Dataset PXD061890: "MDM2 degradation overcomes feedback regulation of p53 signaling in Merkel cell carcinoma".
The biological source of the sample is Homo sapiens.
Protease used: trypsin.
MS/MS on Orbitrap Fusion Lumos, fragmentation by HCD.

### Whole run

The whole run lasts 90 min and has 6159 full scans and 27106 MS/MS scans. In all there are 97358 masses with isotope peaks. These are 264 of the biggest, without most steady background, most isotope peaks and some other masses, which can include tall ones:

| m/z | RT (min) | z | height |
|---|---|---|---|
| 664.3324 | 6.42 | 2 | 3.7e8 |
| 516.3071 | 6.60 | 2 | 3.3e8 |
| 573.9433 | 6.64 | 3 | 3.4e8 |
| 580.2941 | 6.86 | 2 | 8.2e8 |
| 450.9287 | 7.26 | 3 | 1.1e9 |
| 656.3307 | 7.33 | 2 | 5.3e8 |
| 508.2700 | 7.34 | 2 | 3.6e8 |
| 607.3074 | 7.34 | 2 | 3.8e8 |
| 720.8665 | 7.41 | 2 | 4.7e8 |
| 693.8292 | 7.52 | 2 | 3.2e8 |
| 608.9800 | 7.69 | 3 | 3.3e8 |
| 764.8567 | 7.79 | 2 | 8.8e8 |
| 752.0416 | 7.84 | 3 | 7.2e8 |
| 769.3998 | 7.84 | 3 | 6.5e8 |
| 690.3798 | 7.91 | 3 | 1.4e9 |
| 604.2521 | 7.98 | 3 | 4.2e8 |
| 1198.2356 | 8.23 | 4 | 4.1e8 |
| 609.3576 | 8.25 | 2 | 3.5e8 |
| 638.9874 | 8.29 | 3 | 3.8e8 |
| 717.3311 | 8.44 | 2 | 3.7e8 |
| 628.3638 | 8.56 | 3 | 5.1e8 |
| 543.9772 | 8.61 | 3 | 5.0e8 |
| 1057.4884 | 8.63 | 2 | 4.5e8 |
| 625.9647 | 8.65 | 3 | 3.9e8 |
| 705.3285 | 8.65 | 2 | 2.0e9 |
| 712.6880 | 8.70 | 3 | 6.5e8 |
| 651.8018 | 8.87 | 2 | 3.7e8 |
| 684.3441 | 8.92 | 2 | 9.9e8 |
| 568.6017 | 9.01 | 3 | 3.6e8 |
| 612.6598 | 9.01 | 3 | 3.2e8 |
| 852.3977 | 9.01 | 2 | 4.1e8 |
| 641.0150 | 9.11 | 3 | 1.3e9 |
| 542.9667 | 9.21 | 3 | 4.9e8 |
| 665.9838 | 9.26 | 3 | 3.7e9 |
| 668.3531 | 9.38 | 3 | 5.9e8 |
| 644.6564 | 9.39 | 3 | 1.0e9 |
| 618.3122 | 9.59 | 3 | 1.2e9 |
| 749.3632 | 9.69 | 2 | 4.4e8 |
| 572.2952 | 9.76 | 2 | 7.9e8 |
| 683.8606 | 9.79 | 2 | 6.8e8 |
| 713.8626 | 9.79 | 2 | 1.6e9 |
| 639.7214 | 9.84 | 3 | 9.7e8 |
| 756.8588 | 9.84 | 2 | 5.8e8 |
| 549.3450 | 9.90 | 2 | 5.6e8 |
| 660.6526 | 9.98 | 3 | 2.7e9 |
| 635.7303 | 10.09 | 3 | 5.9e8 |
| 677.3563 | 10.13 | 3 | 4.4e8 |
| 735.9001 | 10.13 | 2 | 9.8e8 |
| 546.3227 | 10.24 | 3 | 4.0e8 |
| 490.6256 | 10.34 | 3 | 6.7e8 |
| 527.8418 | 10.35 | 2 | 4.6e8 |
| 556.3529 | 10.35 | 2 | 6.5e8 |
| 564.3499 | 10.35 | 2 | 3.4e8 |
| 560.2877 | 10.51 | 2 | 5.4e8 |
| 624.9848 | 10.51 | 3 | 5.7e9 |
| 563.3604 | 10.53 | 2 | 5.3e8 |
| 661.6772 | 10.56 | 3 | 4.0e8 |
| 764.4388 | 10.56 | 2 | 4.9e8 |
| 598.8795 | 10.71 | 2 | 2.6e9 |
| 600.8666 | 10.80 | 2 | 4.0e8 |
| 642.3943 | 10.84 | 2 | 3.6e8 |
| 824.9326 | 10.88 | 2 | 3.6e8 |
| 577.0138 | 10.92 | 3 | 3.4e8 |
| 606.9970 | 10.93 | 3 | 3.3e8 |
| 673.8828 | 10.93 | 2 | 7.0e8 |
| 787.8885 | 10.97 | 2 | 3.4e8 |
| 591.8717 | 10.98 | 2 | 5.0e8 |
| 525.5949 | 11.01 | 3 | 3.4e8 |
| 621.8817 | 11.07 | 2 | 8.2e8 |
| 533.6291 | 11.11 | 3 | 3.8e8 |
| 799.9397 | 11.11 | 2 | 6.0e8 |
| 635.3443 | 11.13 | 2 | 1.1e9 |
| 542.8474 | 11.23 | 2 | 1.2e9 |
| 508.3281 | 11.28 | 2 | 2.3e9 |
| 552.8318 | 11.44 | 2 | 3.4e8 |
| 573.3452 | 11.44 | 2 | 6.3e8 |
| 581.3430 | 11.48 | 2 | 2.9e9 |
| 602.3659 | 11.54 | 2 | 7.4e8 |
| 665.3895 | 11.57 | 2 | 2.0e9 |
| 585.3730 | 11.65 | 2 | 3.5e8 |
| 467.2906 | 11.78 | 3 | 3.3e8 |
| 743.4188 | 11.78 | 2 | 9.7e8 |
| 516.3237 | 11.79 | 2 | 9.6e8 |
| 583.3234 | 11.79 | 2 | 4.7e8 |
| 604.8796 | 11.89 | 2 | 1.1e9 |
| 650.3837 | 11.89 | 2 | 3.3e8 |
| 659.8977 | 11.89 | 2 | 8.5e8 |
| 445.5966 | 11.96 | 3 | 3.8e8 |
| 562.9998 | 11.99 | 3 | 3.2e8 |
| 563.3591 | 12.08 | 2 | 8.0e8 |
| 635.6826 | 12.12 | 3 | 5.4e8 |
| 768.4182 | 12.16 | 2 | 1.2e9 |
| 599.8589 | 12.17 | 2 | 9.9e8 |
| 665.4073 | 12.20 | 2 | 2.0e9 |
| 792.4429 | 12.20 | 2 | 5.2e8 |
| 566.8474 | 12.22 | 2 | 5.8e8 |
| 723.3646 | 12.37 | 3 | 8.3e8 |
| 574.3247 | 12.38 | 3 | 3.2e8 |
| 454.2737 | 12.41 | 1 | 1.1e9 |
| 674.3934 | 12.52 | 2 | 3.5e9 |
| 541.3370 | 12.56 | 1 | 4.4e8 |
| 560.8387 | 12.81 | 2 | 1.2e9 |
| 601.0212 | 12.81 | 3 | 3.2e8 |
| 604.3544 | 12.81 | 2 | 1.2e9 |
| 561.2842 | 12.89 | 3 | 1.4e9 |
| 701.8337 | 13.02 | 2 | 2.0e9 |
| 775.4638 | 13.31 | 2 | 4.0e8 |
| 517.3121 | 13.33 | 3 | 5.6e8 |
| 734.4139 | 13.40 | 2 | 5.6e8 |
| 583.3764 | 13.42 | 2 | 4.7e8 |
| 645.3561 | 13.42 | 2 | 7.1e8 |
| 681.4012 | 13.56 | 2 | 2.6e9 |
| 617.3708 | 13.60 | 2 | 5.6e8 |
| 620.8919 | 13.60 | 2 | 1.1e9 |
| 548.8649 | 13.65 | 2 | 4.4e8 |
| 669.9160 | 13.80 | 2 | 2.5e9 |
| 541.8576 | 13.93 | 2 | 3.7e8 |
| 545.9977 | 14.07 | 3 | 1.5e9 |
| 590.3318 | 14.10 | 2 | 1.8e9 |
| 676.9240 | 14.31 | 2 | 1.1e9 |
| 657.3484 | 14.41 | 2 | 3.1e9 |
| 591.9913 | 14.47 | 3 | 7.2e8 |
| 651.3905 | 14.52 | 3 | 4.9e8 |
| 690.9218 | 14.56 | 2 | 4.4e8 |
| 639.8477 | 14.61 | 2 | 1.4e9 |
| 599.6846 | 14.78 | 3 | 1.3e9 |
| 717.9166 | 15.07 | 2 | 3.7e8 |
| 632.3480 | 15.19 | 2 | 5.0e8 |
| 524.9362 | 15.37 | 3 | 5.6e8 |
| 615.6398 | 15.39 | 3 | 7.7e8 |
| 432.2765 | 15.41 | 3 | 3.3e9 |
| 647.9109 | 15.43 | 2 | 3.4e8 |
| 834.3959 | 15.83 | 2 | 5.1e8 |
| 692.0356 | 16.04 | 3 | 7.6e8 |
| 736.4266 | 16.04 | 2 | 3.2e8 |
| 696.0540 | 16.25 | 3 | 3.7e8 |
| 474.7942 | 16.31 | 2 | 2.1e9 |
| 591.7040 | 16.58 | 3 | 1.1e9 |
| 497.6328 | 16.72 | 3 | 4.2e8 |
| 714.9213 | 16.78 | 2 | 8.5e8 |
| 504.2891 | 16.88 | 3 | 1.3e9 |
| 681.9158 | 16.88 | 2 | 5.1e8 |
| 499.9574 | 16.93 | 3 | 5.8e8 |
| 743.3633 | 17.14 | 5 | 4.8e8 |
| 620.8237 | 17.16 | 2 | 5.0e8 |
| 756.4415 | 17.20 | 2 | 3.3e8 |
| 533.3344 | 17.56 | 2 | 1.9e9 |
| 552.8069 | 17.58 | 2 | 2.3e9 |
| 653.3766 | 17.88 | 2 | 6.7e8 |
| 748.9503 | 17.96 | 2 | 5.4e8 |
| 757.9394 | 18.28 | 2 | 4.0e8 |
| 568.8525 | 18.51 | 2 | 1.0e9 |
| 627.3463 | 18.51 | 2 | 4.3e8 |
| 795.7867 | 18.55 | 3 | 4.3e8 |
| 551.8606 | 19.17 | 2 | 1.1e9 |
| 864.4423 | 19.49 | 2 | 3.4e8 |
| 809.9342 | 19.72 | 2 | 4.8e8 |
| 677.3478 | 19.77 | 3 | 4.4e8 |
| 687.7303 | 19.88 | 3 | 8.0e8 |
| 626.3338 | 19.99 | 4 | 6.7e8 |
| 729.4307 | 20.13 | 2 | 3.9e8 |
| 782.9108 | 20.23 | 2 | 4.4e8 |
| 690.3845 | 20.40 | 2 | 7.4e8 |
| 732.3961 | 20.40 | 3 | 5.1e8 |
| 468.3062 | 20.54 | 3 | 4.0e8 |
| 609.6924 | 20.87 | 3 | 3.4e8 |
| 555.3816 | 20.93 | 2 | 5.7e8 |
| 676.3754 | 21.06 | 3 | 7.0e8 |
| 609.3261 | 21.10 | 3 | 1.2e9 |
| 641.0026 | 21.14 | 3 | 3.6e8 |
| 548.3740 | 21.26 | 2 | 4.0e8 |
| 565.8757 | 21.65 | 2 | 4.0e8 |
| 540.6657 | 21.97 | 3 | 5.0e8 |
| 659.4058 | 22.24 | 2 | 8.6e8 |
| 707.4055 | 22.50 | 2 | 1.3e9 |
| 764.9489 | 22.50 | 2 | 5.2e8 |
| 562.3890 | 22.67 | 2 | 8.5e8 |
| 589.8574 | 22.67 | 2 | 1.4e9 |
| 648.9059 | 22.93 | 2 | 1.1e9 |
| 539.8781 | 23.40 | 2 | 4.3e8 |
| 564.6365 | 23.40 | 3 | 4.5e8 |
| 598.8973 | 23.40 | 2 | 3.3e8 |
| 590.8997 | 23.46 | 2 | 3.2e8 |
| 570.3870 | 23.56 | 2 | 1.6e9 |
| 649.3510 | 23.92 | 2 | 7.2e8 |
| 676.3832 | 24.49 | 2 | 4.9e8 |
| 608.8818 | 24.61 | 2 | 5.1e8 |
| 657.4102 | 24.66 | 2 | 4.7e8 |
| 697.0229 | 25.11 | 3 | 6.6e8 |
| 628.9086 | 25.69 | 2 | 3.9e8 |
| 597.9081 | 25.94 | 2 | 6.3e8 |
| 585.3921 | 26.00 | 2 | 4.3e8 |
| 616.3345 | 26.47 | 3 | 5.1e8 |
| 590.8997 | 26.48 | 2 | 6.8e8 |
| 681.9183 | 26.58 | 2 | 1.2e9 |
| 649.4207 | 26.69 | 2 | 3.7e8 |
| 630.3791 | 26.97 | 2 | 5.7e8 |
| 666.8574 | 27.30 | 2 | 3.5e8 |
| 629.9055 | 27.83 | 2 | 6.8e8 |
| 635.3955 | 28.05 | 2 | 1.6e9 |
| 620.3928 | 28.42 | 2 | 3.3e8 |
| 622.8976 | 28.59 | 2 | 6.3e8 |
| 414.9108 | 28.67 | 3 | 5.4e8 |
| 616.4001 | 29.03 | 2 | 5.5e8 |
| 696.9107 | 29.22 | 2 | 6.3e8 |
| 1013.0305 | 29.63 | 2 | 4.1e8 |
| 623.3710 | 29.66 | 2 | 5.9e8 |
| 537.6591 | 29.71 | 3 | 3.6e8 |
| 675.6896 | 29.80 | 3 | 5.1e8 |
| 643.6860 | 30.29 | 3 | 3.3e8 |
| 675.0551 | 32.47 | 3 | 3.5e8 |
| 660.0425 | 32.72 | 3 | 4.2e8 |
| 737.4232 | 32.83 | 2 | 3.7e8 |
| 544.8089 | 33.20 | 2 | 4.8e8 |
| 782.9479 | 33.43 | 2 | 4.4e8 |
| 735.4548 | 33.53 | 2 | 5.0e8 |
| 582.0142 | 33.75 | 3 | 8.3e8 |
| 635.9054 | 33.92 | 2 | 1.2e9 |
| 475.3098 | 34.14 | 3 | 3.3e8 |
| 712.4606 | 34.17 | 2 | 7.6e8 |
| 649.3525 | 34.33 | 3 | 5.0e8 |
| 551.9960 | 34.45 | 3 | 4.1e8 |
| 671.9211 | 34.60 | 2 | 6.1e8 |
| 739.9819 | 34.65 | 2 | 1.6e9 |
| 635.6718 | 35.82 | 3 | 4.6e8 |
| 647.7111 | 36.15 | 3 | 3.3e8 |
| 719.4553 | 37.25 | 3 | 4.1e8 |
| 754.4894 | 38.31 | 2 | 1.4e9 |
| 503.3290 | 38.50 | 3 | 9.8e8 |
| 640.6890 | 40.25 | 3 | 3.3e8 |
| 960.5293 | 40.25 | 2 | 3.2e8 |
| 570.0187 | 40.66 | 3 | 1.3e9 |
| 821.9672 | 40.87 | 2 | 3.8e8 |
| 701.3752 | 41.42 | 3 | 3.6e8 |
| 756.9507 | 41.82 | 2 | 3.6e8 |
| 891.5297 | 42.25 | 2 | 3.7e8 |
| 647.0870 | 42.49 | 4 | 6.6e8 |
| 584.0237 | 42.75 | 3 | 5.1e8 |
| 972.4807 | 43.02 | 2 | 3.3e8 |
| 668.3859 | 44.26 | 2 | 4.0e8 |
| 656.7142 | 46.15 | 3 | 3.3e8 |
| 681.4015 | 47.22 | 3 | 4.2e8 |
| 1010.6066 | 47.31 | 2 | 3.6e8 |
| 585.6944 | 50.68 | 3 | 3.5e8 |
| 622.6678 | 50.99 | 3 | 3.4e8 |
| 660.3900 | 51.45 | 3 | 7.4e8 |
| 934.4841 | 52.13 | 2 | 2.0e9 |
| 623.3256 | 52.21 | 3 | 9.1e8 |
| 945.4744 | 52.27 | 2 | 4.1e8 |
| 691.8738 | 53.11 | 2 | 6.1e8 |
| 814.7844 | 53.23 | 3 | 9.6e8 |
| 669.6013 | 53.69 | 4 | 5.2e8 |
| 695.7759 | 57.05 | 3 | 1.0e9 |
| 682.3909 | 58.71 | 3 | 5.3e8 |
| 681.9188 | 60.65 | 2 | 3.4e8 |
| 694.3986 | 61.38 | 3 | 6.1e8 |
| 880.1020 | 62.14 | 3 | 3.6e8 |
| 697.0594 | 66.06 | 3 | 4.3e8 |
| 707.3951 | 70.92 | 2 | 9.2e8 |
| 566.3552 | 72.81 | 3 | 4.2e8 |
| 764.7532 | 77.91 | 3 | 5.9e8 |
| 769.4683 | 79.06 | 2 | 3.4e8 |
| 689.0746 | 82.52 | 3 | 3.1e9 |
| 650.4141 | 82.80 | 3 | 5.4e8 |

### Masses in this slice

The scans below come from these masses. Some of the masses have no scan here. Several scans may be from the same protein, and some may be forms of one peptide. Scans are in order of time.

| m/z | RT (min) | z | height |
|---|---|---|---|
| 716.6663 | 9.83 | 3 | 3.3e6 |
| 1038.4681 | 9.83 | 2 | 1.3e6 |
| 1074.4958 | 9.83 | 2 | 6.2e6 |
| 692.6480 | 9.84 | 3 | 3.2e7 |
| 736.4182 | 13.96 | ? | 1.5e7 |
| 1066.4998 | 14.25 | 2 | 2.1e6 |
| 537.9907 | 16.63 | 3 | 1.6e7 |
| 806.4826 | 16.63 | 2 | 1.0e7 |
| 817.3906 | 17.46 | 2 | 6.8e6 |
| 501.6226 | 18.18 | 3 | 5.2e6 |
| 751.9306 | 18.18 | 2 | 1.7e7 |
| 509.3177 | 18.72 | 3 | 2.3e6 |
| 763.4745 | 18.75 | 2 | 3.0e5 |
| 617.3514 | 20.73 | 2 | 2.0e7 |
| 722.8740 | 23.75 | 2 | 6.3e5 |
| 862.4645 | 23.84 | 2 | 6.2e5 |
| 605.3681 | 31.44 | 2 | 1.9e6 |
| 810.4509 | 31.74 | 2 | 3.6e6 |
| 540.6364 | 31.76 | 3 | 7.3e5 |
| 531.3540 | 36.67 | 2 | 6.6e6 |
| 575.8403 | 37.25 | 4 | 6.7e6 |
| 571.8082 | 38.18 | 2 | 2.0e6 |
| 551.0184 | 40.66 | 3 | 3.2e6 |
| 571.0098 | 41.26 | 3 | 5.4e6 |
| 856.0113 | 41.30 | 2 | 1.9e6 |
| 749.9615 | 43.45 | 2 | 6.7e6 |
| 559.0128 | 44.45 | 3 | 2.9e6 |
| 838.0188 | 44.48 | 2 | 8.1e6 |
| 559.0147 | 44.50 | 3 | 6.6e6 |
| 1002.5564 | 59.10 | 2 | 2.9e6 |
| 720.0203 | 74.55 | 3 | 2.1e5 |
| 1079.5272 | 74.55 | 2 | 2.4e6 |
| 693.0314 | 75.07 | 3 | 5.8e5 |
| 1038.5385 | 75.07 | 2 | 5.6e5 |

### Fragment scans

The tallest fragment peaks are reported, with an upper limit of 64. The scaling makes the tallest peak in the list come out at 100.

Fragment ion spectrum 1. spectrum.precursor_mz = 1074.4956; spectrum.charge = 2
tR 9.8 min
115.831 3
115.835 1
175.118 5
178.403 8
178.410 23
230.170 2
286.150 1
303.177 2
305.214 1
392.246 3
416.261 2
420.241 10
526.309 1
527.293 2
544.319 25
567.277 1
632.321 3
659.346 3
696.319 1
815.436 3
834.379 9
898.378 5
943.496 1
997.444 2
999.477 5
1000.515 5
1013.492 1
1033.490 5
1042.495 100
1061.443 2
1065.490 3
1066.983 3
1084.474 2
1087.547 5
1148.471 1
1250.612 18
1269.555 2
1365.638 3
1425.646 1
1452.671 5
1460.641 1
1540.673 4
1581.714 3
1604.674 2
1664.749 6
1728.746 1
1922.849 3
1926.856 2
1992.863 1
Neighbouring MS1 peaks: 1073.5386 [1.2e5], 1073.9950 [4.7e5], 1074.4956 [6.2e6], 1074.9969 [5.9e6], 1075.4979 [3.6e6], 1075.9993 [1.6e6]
Proposed peptides:
#1 (+304.21)-DM(+15.99)ESDYSGQGVDQLQR, very strong
Source protein: Thymidylate synthase (TYMS, P04818)
Fragment assignments:
y_1: 175.118
y_2: 303.177
y_3: 416.261
y_4: 544.319
y_5: 659.346
y_7: 815.436
y_8: 943.496
y_9: 1000.515
y_10: 1087.547
y_11: 1250.612
y_12: 1365.638
y_13: 1452.671
y_14: 1581.714
y_15: 1728.746
b_1: 420.241
b_2: 567.277
b_3: 696.319
b_5: 898.378
b_6: 1061.443
b_7: 1148.471
b_12: 1604.674
y_2-NH3: 286.150
y_4-H2O: 526.309
y_4-NH3: 527.293
y_15-CH4SO: 1664.749
b_3-CH4SO: 632.321
b_5-CH4SO: 834.379
b_6-CH4SO: 997.444
b_7-CH4SO: 1084.474
b_9-CH4SO: 1269.555
b_11-CH4SO: 1425.646
b_12-CH4SO: 1540.673
a_1: 392.246
p-CH4SO^2: 1042.495
p-H2O^2: 1065.490
tag ion: 305.214

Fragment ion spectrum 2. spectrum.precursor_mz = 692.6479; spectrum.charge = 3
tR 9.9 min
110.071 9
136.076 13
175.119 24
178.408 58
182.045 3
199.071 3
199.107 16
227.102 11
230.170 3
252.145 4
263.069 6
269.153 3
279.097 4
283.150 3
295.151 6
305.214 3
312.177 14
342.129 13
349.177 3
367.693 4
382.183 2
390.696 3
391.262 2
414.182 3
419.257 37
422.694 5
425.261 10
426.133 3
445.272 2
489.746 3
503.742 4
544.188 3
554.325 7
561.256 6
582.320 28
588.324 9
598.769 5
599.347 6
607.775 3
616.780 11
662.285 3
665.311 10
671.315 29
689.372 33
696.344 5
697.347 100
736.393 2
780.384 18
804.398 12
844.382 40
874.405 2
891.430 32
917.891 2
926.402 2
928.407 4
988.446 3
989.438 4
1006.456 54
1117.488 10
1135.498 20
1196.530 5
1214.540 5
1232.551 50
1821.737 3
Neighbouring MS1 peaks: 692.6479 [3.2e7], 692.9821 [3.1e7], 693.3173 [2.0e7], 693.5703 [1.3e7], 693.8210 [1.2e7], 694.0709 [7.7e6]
Proposed peptides:
#1 (+304.21)-NYDM(+15.99)PEDSDTYLHR, very strong
Source protein: ATP-dependent RNA helicase DDX39A (DDX39A, O00148) (or a close relative)
Fragment assignments:
y_1: 175.119
y_2: 312.177
y_3: 425.261
y_4: 588.324
y_5: 689.372
y_6: 804.398
y_7: 891.430
y_8: 1006.456
y_9: 1135.498
y_10: 1232.551
y_10^2: 616.780
b_1: 419.257
b_2: 582.320
b_3: 697.347
b_4: 844.382
y_2-NH3: 295.151
y_7-NH3: 874.405
y_8-H2O: 988.446
y_8-NH3: 989.438
y_9-H2O: 1117.488
y_10-H2O: 1214.540
y_10-H2O^2: 607.775
b_4-CH4SO: 780.384
a_1: 391.262
a_2: 554.325
p-CH4SO^3: 671.315
internal PE-CO: 199.107
internal PE: 227.102
internal DM(+15.99): 263.069
internal YD: 279.097
internal PED: 342.129
internal YDM(+15.99): 426.133
internal PEDSD: 544.188
imm(H): 110.071
imm(Y): 136.076
tag ion: 305.214

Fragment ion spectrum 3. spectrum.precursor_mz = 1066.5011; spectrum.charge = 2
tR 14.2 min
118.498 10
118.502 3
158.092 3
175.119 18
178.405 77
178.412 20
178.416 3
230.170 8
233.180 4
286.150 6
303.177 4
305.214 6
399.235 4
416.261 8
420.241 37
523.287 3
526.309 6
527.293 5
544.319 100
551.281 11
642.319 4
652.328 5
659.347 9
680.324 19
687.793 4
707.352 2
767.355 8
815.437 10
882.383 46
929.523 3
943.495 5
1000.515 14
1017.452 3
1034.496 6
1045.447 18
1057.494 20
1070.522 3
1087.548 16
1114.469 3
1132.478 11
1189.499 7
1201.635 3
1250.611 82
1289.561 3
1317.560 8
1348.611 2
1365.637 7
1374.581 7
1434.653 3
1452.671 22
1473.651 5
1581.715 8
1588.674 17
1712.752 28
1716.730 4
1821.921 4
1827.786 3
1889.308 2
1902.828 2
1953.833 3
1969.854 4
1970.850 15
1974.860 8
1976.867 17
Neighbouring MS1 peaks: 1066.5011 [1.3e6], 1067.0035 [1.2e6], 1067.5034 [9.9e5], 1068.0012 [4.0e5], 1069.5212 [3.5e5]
Against scan 1, this peptide measures about 15.99 Da lighter. Recurring here: scan 1's y_7, y_8, y_9, y_10, y_11, y_12, y_13 and y_14. Shifted by that mass: that scan's b_2 to 551.281, b_3 to 680.324, b_5 to 882.383, b_6 to 1045.447, b_7 to 1132.478.
Proposed peptides:
#1 (+304.21)-DMESDYSGQGVDQLQR, very strong
Source protein: Thymidylate synthase (TYMS, P04818)
Fragment assignments:
y_1: 175.119
y_2: 303.177
y_3: 416.261
y_4: 544.319
y_5: 659.347
y_7: 815.437
y_8: 943.495
y_9: 1000.515
y_10: 1087.548
y_11: 1250.611
y_12: 1365.637
y_13: 1452.671
y_14: 1581.715
y_15: 1712.752
b_1: 420.241
b_2: 551.281
b_3: 680.324
b_4: 767.355
b_5: 882.383
b_6: 1045.447
b_7: 1132.478
b_8: 1189.499
b_9: 1317.560
b_10: 1374.581
b_11: 1473.651
b_12: 1588.674
b_13: 1716.730
y_1-NH3: 158.092
y_2-NH3: 286.150
y_3-NH3: 399.235
y_4-H2O: 526.309
y_4-NH3: 527.293
y_5-NH3: 642.319
y_10-NH3: 1070.522
y_12-NH3: 1348.611
y_13-H2O: 1434.653
b_7-H2O: 1114.469
a_2: 523.287
a_3: 652.328
a_6: 1017.452
a_9: 1289.561
p-H2O^2: 1057.494
tag ion: 305.214

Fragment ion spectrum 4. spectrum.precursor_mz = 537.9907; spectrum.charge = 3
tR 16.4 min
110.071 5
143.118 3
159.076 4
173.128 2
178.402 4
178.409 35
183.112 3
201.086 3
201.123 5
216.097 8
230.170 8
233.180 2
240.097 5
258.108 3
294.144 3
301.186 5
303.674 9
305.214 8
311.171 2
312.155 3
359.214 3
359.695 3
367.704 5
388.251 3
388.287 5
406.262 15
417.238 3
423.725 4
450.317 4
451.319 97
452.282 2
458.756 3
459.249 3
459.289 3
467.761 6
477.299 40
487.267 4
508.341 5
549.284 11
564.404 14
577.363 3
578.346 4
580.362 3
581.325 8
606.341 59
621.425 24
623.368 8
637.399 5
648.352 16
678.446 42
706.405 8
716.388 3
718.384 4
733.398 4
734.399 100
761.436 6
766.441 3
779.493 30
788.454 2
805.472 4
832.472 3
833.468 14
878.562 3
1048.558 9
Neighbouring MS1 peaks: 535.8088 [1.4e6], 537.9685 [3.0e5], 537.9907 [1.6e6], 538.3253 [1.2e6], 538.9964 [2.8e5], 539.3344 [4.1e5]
Proposed peptides:
#1 (+304.21)-QVTTAENLK(+304.21), strong
Source protein: Origin recognition complex subunit 5 (ORC5, O43913)
Fragment assignments:
y_1: 451.319
y_2: 564.404
y_3: 678.446
b_5: 805.472
b_7: 1048.558
b_5-NH3: 788.454
tag ion: 305.214

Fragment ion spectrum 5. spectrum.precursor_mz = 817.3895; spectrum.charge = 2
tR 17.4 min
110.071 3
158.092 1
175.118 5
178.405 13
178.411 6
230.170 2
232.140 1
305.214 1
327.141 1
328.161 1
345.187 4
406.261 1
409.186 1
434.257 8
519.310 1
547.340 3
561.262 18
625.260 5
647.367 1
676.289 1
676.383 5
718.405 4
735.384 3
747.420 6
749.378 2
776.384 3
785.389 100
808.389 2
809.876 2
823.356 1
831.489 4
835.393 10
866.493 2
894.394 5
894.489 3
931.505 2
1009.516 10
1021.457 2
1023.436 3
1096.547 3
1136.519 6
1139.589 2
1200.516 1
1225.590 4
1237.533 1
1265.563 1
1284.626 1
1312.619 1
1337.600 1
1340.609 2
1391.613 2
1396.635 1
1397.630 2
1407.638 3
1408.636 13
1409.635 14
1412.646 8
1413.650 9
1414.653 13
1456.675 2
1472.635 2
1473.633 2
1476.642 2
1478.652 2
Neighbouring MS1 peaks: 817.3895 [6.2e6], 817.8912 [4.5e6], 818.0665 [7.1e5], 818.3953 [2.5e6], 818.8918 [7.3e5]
Proposed peptides:
#1 (+304.21)-EIEAFDSESM(+15.99)R, very strong
Source protein: Serine/threonine-protein kinase TAO1 (TAOK1, Q7L7X3)
Fragment assignments:
y_1: 175.118
y_3: 409.186
y_5: 625.260
y_10: 1200.516
b_1: 434.257
b_2: 547.340
b_3: 676.383
b_4: 747.420
b_5: 894.489
b_6: 1009.516
b_7: 1096.547
b_8: 1225.590
b_9: 1312.619
y_1-NH3: 158.092
y_3-CH4SO: 345.187
y_5-CH4SO: 561.262
y_6-CH4SO: 676.289
y_7-CH4SO: 823.356
y_8-CH4SO: 894.394
y_9-CH4SO: 1023.436
y_10-CH4SO: 1136.519
a_1: 406.261
a_5: 866.493
a_9: 1284.626
p-CH4SO^2: 785.389
p-H2O^2: 808.389
tag ion: 305.214

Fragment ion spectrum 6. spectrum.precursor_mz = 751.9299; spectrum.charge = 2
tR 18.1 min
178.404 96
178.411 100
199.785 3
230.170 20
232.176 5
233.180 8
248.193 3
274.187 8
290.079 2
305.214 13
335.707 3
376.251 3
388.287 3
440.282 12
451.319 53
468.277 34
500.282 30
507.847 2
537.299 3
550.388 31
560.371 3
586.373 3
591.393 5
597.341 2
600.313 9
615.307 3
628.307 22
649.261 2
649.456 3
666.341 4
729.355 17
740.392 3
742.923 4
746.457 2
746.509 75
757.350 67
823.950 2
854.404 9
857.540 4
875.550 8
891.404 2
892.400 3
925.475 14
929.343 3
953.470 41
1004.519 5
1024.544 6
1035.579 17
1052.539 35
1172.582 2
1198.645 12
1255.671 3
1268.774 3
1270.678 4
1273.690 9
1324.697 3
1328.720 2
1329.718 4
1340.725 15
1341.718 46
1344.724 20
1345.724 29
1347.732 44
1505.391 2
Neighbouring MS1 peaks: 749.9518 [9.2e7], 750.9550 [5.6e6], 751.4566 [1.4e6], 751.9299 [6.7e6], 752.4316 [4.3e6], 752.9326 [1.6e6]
Proposed peptides:
#1 (+304.21)-YC(+57.02)EPVVK(+304.21), very strong
Source protein: Origin recognition complex subunit 5 (ORC5, O43913)
Fragment assignments:
y_1: 451.319
y_2: 550.388
y_3: 649.456
y_4: 746.509
y_5: 875.550
y_6: 1035.579
b_1: 468.277
b_2: 628.307
b_3: 757.350
b_4: 854.404
b_5: 953.470
b_6: 1052.539
y_5-H2O: 857.540
a_1: 440.282
a_2: 600.313
a_3: 729.355
a_5: 925.475
a_6: 1024.544
p-H2O^2: 742.923
internal C(+57.02)E: 290.079
tag ion: 305.214

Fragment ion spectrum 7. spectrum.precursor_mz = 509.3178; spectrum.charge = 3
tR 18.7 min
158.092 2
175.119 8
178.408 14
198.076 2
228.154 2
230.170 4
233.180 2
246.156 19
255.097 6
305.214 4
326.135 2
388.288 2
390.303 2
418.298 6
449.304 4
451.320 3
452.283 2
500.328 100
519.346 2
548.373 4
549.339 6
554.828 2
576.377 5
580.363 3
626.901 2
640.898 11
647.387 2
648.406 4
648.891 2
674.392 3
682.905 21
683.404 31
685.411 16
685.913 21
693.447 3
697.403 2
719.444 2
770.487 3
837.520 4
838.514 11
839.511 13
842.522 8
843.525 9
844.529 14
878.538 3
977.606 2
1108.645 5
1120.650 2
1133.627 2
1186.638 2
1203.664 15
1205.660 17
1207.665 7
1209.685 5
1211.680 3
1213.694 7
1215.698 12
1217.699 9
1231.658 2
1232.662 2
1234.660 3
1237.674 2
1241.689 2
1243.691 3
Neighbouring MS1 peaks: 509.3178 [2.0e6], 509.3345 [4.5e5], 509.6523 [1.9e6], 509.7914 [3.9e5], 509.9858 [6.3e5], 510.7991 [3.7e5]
Proposed peptides:
#1 (+304.21)-LMVAK(+304.21)EAR, very strong
Source protein: Signal recognition particle 9 kDa protein (SRP9, P49458)
Fragment assignments:
y_1: 175.119
y_2: 246.156
y_5: 878.538
y_6: 977.606
y_7: 1108.645
y_7^2: 554.828
b_1: 418.298
b_2: 549.339
b_3: 648.406
b_4: 719.444
b_5^2: 576.377
b_6^2: 640.898
y_1-NH3: 158.092
a_1: 390.303
tag ion: 305.214

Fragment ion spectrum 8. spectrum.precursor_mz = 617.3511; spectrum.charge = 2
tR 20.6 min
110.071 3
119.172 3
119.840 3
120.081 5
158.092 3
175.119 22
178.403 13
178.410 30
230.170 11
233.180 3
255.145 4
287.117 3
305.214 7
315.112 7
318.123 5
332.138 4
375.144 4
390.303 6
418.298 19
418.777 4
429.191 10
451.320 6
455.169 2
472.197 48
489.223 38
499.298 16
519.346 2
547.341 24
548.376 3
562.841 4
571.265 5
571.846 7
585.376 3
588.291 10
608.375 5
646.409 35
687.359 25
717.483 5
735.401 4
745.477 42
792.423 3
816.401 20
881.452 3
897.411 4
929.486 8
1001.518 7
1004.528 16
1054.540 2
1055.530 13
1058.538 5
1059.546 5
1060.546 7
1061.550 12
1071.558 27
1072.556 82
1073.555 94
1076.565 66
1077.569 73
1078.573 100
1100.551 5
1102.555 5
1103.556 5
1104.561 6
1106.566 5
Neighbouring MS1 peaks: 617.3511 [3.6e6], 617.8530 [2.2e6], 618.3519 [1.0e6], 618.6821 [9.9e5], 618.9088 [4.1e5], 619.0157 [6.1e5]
Proposed peptides:
#1 (+304.21)-LEVVPGC(+57.02)R, very strong
Source protein: SAC3 domain-containing protein 1 (SAC3D1, A6NKF1)
Fragment assignments:
y_1: 175.119
y_4: 489.223
y_5: 588.291
y_6: 687.359
y_7: 816.401
b_1: 418.298
b_2: 547.341
b_3: 646.409
b_4: 745.477
y_1-NH3: 158.092
y_2-NH3: 318.123
y_3-NH3: 375.144
y_4-NH3: 472.197
y_5-NH3: 571.265
a_1: 390.303
a_2: 519.346
a_4: 717.483
internal PGC(+57.02): 315.112
tag ion: 305.214

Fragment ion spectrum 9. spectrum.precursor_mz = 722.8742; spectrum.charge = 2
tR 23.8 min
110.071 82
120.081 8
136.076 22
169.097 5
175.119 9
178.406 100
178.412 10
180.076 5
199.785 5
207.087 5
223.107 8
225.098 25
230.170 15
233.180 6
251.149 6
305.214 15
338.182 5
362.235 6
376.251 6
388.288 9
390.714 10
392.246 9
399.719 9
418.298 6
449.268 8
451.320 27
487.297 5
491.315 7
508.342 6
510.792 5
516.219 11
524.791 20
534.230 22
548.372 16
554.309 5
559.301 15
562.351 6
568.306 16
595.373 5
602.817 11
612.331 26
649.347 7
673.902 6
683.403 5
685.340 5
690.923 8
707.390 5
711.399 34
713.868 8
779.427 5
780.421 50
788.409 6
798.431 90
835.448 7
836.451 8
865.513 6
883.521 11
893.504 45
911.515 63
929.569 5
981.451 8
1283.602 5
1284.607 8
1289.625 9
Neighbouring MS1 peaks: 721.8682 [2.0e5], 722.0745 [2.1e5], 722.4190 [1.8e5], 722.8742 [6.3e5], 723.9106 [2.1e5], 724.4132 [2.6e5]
Proposed peptides:
#1 (+304.21)-GSYVSIHSSGF, very strong
Source protein: ATP-dependent RNA helicase DDX39A (DDX39A, O00148) (or a close relative)
Fragment assignments:
y_2: 223.107
y_5: 534.230
b_1: 362.235
b_2: 449.268
b_3: 612.331
b_4: 711.399
b_5: 798.431
b_6: 911.515
b_7^2: 524.791
b_8^2: 568.306
y_5-H2O: 516.219
b_5-H2O: 780.421
b_6-H2O: 893.504
b_8-H2O^2: 559.301
b_9-H2O^2: 602.817
a_4: 683.403
a_6: 883.521
p-H2O^2: 713.868
internal HS-H2O: 207.087
internal HS: 225.098
internal IH: 251.149
internal SIH: 338.182
imm(H): 110.071
imm(F): 120.081
imm(Y): 136.076
tag ion: 305.214

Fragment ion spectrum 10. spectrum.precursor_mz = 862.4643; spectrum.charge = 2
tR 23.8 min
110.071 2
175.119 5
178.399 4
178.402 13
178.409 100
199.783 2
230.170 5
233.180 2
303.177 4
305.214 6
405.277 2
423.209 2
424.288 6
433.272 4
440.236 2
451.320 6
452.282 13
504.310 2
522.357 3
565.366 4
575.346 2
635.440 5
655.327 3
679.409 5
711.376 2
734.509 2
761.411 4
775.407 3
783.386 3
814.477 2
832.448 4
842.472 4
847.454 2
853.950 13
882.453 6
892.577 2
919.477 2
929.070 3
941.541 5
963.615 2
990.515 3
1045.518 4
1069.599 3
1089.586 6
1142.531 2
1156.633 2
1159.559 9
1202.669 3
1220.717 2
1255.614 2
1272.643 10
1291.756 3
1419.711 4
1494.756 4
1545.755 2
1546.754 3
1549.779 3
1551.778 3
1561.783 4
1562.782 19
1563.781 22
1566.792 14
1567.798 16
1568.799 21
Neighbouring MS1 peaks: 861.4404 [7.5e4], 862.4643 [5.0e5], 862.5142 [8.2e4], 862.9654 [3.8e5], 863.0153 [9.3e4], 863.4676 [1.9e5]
Proposed peptides:
#1 (+304.21)-FLNYVQSQHQR, very strong
Source protein: 2-methoxy-6-polyprenyl-1,4-benzoquinol methylase, mitochondrial (COQ5, Q5HYK3)
Fragment assignments:
y_1: 175.119
y_2: 303.177
y_3: 440.236
y_5: 655.327
y_6: 783.386
y_7: 882.453
y_8: 1045.518
y_9: 1159.559
y_10: 1272.643
b_1: 452.282
b_2: 565.366
b_3: 679.409
b_4: 842.472
b_5: 941.541
b_6: 1069.599
b_7: 1156.633
b_9^2: 711.376
b_10^2: 775.407
y_3-NH3: 423.209
y_9-NH3: 1142.531
y_10-NH3: 1255.614
a_1: 424.288
a_4: 814.477
p-NH3^2: 853.950
imm(H): 110.071
tag ion: 305.214

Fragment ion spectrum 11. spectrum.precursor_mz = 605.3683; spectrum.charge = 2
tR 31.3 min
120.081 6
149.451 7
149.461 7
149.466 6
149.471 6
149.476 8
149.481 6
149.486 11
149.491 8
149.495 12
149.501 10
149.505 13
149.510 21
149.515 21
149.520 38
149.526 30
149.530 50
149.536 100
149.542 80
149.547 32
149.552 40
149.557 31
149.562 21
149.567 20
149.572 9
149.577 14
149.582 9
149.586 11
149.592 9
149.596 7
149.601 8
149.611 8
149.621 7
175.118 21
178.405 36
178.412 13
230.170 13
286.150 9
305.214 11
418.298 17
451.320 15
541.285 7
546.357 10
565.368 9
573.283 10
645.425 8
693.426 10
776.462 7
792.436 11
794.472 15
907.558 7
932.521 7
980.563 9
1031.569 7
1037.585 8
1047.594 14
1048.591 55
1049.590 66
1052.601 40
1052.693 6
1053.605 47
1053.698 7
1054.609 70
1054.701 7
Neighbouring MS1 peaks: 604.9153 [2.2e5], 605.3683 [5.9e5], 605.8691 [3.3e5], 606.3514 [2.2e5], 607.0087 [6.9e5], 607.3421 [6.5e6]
Proposed peptides:
#1 (+304.21)-LFQTIQR, strong
Source protein: Protein furry homolog-like (FRYL, O94915)
Fragment assignments:
y_1: 175.118
y_6: 792.436
b_1: 418.298
b_2: 565.368
b_3: 693.426
b_4: 794.472
b_5: 907.558
y_2-NH3: 286.150
b_4-H2O: 776.462
imm(F): 120.081
tag ion: 305.214

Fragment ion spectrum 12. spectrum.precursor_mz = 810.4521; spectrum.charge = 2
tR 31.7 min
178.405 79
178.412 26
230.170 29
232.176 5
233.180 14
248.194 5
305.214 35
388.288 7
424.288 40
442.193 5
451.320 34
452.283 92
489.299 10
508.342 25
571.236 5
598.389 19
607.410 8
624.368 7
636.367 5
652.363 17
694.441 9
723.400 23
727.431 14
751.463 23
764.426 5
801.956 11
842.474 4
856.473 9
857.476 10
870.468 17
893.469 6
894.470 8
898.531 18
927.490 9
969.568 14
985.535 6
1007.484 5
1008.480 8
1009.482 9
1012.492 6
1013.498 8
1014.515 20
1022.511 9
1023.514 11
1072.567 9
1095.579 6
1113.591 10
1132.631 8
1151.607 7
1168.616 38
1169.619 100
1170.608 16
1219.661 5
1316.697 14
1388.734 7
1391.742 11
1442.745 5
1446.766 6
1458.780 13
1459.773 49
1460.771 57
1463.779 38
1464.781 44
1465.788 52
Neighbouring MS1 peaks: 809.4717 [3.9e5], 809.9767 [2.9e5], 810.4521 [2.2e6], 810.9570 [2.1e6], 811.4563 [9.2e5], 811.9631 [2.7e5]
Proposed peptides:
#1 (+304.21)-FPSQEEFK(+304.21), very strong
Source protein: 2-methoxy-6-polyprenyl-1,4-benzoquinol methylase, mitochondrial (COQ5, Q5HYK3)
Fragment assignments:
y_1: 451.320
y_2: 598.389
y_3: 727.431
y_4: 856.473
y_7: 1168.616
b_1: 452.283
b_3: 636.367
b_4: 764.426
b_5: 893.469
b_6: 1022.511
a_1: 424.288
internal PSQE: 442.193
internal PSQEE: 571.236
tag ion: 305.214

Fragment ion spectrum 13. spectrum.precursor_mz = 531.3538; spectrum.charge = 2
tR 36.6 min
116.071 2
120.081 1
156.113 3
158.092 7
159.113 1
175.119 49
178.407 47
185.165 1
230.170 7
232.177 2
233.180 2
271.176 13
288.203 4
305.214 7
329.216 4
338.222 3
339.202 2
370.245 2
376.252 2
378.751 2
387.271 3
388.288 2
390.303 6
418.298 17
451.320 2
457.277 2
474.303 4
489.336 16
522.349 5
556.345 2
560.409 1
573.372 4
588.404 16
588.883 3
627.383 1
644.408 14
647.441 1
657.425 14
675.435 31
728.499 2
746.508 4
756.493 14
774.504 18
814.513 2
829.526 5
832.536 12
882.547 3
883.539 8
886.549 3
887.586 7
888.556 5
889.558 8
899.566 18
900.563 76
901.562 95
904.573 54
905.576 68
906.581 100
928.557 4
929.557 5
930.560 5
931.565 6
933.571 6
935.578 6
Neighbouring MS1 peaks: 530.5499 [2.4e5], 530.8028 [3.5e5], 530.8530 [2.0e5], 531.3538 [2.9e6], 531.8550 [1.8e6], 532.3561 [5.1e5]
Proposed peptides:
#1 (+304.21)-LAVSVLR, very strong
Source protein: Protein furry homolog-like (FRYL, O94915)
Fragment assignments:
y_1: 175.119
y_2: 288.203
y_3: 387.271
y_4: 474.303
y_5: 573.372
y_6: 644.408
b_1: 418.298
b_2: 489.336
b_3: 588.404
b_4: 675.435
b_5: 774.504
b_6: 887.586
y_1-NH3: 158.092
y_2-NH3: 271.176
y_3-NH3: 370.245
y_4-NH3: 457.277
y_5-NH3: 556.345
y_6-NH3: 627.383
b_4-H2O: 657.425
b_5-H2O: 756.493
a_1: 390.303
a_3: 560.409
a_4: 647.441
a_5: 746.508
p-H2O^2: 522.349
tag ion: 305.214

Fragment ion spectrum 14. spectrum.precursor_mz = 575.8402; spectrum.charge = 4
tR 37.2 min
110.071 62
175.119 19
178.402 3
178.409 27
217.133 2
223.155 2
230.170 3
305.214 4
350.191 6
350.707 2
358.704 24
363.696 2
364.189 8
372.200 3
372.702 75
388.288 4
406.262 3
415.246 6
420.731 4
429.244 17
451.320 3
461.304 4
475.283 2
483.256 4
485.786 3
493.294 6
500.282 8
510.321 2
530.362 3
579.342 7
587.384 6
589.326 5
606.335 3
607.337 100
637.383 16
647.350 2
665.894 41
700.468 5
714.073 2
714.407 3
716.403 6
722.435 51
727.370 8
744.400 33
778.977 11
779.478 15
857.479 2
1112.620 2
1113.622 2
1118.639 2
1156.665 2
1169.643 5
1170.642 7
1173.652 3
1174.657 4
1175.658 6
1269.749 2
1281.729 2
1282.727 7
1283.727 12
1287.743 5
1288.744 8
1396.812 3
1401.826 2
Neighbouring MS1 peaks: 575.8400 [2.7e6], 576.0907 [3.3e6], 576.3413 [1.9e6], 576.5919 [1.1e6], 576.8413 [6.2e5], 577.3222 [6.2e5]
Proposed peptides:
#1 (+304.21)-TSNHLLGPK(+304.21)PFPLDR, very strong
Source protein: Origin recognition complex subunit 5 (ORC5, O43913)
Fragment assignments:
y_1: 175.119
y_4: 500.282
y_5: 647.350
y_8^2: 637.383
y_9^2: 665.894
y_10^2: 722.435
b_1: 406.262
b_2: 493.294
b_3: 607.337
b_4: 744.400
b_4^2: 372.702
b_5: 857.479
b_5^2: 429.244
b_6^2: 485.786
b_9^2: 778.977
y_4-NH3: 483.256
b_2-H2O: 475.283
b_3-H2O: 589.326
b_4-NH3: 727.370
b_4-H2O^2: 363.696
b_4-NH3^2: 364.189
b_5-NH3^2: 420.731
a_3: 579.342
a_4: 716.403
internal PK(+304.21): 530.362
internal GPK(+304.21): 587.384
internal LGPK(+304.21): 700.468
imm(H): 110.071
tag ion: 305.214
b_9^2 M+1: 779.478

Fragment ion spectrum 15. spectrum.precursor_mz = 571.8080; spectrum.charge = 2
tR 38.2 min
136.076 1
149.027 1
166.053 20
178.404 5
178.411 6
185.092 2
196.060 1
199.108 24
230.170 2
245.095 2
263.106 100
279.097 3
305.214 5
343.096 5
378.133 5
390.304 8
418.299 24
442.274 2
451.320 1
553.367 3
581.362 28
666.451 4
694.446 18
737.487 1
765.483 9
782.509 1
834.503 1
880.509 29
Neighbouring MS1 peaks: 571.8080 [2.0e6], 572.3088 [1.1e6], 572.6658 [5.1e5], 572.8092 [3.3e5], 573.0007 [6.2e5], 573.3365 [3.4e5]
Proposed peptides:
#1 (+304.21)-LYLADPM(+15.99), very strong
Source protein: Signal recognition particle 9 kDa protein (SRP9, P49458)
Fragment assignments:
y_1: 166.053
y_2: 263.106
y_3: 378.133
b_1: 418.299
b_2: 581.362
b_3: 694.446
b_4: 765.483
b_5: 880.509
y_2-CH4SO: 199.108
y_2-H2O: 245.095
a_1: 390.304
a_2: 553.367
a_3: 666.451
a_4: 737.487
imm(Y): 136.076
tag ion: 305.214

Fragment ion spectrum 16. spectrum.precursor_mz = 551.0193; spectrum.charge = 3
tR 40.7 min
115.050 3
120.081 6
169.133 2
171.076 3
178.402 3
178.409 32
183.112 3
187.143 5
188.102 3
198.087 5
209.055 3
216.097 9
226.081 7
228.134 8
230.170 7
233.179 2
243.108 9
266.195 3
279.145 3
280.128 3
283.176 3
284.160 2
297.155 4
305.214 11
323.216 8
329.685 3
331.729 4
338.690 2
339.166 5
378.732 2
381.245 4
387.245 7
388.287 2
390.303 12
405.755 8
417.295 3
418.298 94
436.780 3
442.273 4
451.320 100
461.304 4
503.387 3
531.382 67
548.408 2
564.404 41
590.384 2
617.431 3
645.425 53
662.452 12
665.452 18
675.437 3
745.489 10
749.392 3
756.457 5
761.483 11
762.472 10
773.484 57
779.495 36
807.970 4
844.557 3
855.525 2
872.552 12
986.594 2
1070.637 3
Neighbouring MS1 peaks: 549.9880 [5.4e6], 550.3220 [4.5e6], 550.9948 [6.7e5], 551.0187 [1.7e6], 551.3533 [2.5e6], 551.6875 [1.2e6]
Proposed peptides:
#1 (+304.21)-LINQVNTIK(+304.21), very strong
Source protein: Protein furry homolog-like (FRYL, O94915)
Fragment assignments:
y_1: 451.320
y_2: 564.404
y_3: 665.452
y_4: 779.495
b_1: 418.298
b_2: 531.382
b_3: 645.425
b_4: 773.484
b_5: 872.552
b_6: 986.594
y_4-H2O: 761.483
y_4-NH3: 762.472
y_4-H2O^2: 381.245
b_4-NH3: 756.457
b_5-NH3: 855.525
a_1: 390.303
a_2: 503.387
a_3: 617.431
a_4: 745.489
a_5: 844.557
internal NT-CO: 188.102
internal NT-H2O: 198.087
internal NT: 216.097
internal IN: 228.134
internal NQ: 243.108
tag ion: 305.214

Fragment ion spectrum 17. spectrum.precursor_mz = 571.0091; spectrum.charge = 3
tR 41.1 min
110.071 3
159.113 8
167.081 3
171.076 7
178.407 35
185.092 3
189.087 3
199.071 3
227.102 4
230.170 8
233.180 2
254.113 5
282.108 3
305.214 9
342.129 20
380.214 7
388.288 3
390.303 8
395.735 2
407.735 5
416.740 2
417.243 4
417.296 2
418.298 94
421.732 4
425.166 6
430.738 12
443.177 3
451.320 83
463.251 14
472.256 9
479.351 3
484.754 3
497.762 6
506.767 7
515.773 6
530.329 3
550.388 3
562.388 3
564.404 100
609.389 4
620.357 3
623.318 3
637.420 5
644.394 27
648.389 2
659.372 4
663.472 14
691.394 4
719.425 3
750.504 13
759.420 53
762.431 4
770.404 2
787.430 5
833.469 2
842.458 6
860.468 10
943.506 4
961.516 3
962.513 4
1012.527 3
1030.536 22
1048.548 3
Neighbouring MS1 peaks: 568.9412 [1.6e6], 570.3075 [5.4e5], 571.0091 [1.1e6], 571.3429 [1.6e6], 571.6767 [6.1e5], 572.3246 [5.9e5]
Proposed peptides:
#1 (+304.21)-LPEDTTSVLK(+304.21), very strong
Source protein: Protein furry homolog-like (FRYL, O94915)
Fragment assignments:
y_1: 451.320
y_2: 564.404
y_3: 663.472
y_4: 750.504
b_1: 418.298
b_3: 644.394
b_4: 759.420
b_5: 860.468
b_6: 961.516
b_7: 1048.548
b_5-H2O: 842.458
b_6-H2O: 943.506
b_7-H2O: 1030.536
a_1: 390.303
internal TS-H2O: 171.076
internal TS: 189.087
internal PE: 227.102
internal PED: 342.129
internal PEDT: 443.177
tag ion: 305.214

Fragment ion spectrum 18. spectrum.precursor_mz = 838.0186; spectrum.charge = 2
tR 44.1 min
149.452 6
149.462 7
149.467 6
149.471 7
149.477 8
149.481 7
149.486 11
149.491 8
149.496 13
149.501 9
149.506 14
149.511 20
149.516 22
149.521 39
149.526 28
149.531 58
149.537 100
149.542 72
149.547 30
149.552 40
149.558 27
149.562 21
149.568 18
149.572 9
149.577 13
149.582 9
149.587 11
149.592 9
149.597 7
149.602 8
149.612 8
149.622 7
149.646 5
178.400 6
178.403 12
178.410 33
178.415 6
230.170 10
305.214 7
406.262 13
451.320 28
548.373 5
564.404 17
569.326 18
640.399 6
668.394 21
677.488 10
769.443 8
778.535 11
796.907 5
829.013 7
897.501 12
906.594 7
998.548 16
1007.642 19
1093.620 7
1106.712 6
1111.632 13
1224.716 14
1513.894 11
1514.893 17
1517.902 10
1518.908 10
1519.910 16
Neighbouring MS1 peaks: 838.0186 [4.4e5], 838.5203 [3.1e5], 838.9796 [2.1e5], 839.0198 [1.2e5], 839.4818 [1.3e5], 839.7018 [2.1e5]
Proposed peptides:
#1 (+304.21)-TYVTQTLLK(+304.21), very strong
Source protein: Origin recognition complex subunit 5 (ORC5, O43913)
Fragment assignments:
y_1: 451.320
y_2: 564.404
y_3: 677.488
y_4: 778.535
y_5: 906.594
y_6: 1007.642
y_7: 1106.712
b_1: 406.262
b_2: 569.326
b_3: 668.394
b_4: 769.443
b_5: 897.501
b_6: 998.548
b_7: 1111.632
b_8: 1224.716
b_7-H2O: 1093.620
a_3: 640.399
p-H2O^2: 829.013
tag ion: 305.214

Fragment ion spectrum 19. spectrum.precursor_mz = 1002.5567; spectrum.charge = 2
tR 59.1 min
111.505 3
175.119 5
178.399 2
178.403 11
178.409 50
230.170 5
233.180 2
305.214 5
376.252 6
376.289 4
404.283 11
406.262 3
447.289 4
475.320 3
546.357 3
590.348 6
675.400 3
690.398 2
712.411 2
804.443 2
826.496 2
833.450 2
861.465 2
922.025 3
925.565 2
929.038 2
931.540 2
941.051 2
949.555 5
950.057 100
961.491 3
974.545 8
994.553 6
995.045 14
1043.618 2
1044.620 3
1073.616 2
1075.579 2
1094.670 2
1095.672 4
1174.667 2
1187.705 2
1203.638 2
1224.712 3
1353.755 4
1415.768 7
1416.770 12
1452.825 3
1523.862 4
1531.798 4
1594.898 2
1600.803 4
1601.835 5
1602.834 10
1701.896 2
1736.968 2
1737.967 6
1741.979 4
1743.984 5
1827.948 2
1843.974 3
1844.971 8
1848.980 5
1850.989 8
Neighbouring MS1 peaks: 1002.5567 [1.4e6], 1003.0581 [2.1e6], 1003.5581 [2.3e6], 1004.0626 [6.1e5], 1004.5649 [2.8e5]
Proposed peptides:
#1 (+304.21)-VADNQELQLSNLLSR, strong
Source protein: Telomerase-binding protein EST1A (SMG6, Q86US8)
Fragment assignments:
y_1: 175.119
y_9: 1043.618
b_1: 404.283
b_2: 475.320
b_3: 590.348
b_6: 961.491
a_1: 376.289
tag ion: 305.214

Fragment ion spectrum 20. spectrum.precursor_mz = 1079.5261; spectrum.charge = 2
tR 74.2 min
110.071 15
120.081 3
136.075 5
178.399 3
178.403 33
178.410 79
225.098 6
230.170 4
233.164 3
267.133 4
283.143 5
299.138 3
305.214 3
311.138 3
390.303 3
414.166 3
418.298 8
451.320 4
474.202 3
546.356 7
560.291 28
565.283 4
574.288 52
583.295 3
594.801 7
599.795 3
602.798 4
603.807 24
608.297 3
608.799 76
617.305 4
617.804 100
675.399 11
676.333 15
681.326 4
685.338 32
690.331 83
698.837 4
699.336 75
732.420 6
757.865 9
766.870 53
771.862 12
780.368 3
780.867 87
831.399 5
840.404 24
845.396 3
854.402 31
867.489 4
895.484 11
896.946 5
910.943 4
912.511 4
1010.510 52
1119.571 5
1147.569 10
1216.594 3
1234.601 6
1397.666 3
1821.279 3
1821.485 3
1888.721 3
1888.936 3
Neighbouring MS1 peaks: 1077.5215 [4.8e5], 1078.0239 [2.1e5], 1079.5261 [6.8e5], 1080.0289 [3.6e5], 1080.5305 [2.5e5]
Proposed peptides:
#1 (+304.21)-LQEGYDHSYYFIATF, very strong
Source protein: S-formylglutathione hydrolase (ESD, P10768)
Fragment assignments:
y_2: 267.133
b_1: 418.298
b_2: 546.356
b_3: 675.399
b_4: 732.420
b_5: 895.484
b_6: 1010.510
b_7: 1147.569
b_7^2: 574.288
b_8: 1234.601
b_8^2: 617.804
b_9: 1397.666
b_9^2: 699.336
b_10^2: 780.867
b_11^2: 854.402
b_12^2: 910.943
b_7-H2O^2: 565.283
b_8-H2O: 1216.594
b_8-H2O^2: 608.799
b_9-H2O^2: 690.331
b_10-H2O^2: 771.862
b_11-H2O^2: 845.396
a_1: 390.303
a_5: 867.489
a_7: 1119.571
internal HS: 225.098
internal YF-CO: 283.143
internal YF: 311.138
internal SYY: 414.166
internal YYF: 474.202
imm(H): 110.071
imm(F): 120.081
imm(Y): 136.075
tag ion: 305.214

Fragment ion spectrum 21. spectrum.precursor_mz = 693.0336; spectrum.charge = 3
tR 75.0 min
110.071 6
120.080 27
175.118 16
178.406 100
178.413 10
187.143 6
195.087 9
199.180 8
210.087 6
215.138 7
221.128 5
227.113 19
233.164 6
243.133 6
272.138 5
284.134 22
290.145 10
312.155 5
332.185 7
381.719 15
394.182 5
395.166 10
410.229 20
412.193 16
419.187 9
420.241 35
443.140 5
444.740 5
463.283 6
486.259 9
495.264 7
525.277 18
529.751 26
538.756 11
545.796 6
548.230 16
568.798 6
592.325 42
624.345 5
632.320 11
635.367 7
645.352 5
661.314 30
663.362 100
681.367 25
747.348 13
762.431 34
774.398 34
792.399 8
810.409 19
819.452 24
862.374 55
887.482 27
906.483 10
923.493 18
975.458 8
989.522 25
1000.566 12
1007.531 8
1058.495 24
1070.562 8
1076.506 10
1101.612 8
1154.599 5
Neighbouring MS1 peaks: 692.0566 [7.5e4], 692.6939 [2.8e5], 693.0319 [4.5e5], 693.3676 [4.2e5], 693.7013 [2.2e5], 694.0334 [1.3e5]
Proposed peptides:
#1 (+304.21)-DPDDDLTLLILEEDR as its M+1 isotope, strong
Source protein: Telomerase-binding protein EST1A (SMG6, Q86US8)
Fragment assignments:
y_1: 175.118
y_2: 290.145
y_3: 419.187
y_4: 548.230
y_5: 661.314
y_6: 774.398
y_7: 887.482
y_8: 1000.566
y_9: 1101.612
b_1: 420.241
b_3: 632.320
b_4: 747.348
b_5: 862.374
b_6: 975.458
b_7: 1076.506
y_2-H2O: 272.138
b_7-H2O: 1058.495
internal PDDD: 443.140

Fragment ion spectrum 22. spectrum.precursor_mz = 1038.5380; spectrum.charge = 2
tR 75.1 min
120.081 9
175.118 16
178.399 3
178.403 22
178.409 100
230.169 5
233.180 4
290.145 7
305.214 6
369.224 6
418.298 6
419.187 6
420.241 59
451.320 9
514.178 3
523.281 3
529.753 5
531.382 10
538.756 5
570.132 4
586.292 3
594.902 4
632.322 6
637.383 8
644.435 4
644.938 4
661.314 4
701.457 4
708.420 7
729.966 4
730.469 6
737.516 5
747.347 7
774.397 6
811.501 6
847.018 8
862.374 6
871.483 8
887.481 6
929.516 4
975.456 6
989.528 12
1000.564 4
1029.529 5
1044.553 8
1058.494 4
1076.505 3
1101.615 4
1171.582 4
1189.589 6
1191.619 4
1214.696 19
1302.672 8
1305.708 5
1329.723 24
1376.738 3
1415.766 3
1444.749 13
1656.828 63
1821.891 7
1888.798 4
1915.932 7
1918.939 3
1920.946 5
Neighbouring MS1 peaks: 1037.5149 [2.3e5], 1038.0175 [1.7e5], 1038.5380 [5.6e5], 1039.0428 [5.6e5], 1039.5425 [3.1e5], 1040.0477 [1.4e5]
Proposed peptides:
#1 (+304.21)-DPDDDLTLLILEEDR, very strong
Source protein: Telomerase-binding protein EST1A (SMG6, Q86US8)
Fragment assignments:
y_1: 175.118
y_2: 290.145
y_3: 419.187
y_5: 661.314
y_6: 774.397
y_7: 887.481
y_8: 1000.564
y_9: 1101.615
y_10: 1214.696
y_11: 1329.723
y_12: 1444.749
y_14: 1656.828
b_1: 420.241
b_3: 632.322
b_4: 747.347
b_5: 862.374
b_6: 975.456
b_7: 1076.505
b_8: 1189.589
b_9: 1302.672
b_10: 1415.766
b_7-H2O: 1058.494
b_8-H2O: 1171.582
p-H2O^2: 1029.529
tag ion: 305.214

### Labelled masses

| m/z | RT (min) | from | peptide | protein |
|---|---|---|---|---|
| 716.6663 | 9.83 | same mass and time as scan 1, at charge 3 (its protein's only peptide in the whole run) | (+304.21)-DM(+15.99)ESDYSGQGVDQLQR | TYMS (rests on one peptide) |
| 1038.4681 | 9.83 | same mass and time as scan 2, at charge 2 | (+304.21)-NYDM(+15.99)PEDSDTYLHR | DDX39A (or a close relative) |
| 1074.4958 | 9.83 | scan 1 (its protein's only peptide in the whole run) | (+304.21)-DM(+15.99)ESDYSGQGVDQLQR | TYMS (rests on one peptide) |
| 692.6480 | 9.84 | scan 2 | (+304.21)-NYDM(+15.99)PEDSDTYLHR | DDX39A (or a close relative) |
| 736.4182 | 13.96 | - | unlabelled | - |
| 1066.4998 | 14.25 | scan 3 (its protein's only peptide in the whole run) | (+304.21)-DMESDYSGQGVDQLQR | TYMS (rests on one peptide) |
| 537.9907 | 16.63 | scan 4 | (+304.21)-QVTTAENLK(+304.21) | ORC5 |
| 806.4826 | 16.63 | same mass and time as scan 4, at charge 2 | (+304.21)-QVTTAENLK(+304.21) | ORC5 |
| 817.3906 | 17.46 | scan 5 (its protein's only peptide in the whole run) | (+304.21)-EIEAFDSESM(+15.99)R | TAOK1 (rests on one peptide) |
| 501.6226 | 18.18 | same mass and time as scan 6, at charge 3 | (+304.21)-YC(+57.02)EPVVK(+304.21) | ORC5 |
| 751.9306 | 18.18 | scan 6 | (+304.21)-YC(+57.02)EPVVK(+304.21) | ORC5 |
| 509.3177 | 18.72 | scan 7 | (+304.21)-LMVAK(+304.21)EAR | SRP9 |
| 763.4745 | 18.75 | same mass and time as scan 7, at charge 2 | (+304.21)-LMVAK(+304.21)EAR | SRP9 |
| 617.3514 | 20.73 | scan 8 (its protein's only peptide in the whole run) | (+304.21)-LEVVPGC(+57.02)R | SAC3D1 (rests on one peptide) |
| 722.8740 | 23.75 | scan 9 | (+304.21)-GSYVSIHSSGF | DDX39A (or a close relative) |
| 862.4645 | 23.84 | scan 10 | (+304.21)-FLNYVQSQHQR | COQ5 |
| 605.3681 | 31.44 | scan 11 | (+304.21)-LFQTIQR | FRYL |
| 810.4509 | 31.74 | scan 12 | (+304.21)-FPSQEEFK(+304.21) | COQ5 |
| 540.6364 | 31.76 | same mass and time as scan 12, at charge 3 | (+304.21)-FPSQEEFK(+304.21) | COQ5 |
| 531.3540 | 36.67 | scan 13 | (+304.21)-LAVSVLR | FRYL |
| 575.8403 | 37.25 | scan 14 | (+304.21)-TSNHLLGPK(+304.21)PFPLDR | ORC5 |
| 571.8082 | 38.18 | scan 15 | (+304.21)-LYLADPM(+15.99) | SRP9 |
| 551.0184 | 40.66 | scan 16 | (+304.21)-LINQVNTIK(+304.21) | FRYL |
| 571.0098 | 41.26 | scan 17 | (+304.21)-LPEDTTSVLK(+304.21) | FRYL |
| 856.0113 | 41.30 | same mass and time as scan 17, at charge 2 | (+304.21)-LPEDTTSVLK(+304.21) | FRYL |
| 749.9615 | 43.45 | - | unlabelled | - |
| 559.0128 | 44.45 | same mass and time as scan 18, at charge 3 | (+304.21)-TYVTQTLLK(+304.21) | ORC5 |
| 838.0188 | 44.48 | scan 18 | (+304.21)-TYVTQTLLK(+304.21) | ORC5 |
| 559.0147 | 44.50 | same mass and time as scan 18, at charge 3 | (+304.21)-TYVTQTLLK(+304.21) | ORC5 |
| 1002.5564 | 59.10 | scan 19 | (+304.21)-VADNQELQLSNLLSR | SMG6 |
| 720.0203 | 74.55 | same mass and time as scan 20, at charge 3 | (+304.21)-LQEGYDHSYYFIATF | ESD |
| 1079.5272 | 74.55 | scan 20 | (+304.21)-LQEGYDHSYYFIATF | ESD |
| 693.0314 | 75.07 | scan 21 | (+304.21)-DPDDDLTLLILEEDR as its M+1 isotope | SMG6 |
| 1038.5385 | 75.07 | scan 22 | (+304.21)-DPDDDLTLLILEEDR | SMG6 |

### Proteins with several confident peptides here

- Scans 2 and 9: 2 peptides of ATP-dependent RNA helicase DDX39A (DDX39A, O00148). These scans cover residues 36-46 and 360-373 of its 427 residues. Each could also come from a close relative.
- Scans 4, 6, 14 and 18: 4 peptides of Origin recognition complex subunit 5 (ORC5, O43913). These scans cover residues 44-52, 108-116, 236-242 and 347-361 of its 435 residues.
- Scans 7 and 15: 2 peptides of Signal recognition particle 9 kDa protein (SRP9, P49458). These scans cover residues 17-23 and 72-79 of its 86 residues.
- Scans 10 and 12: 2 peptides of 2-methoxy-6-polyprenyl-1,4-benzoquinol methylase, mitochondrial (COQ5, Q5HYK3). These scans cover residues 124-134 and 291-298 of its 327 residues.
- Scans 11, 13, 16 and 17: 4 peptides of Protein furry homolog-like (FRYL, O94915). These scans cover residues 705-711, 2561-2570, 2713-2719 and 2852-2860 of its 3013 residues.
- Scans 19, 21 and 22: 2 peptides of Telomerase-binding protein EST1A (SMG6, Q86US8). These scans cover residues 587-601 and 1081-1095 of its 1419 residues.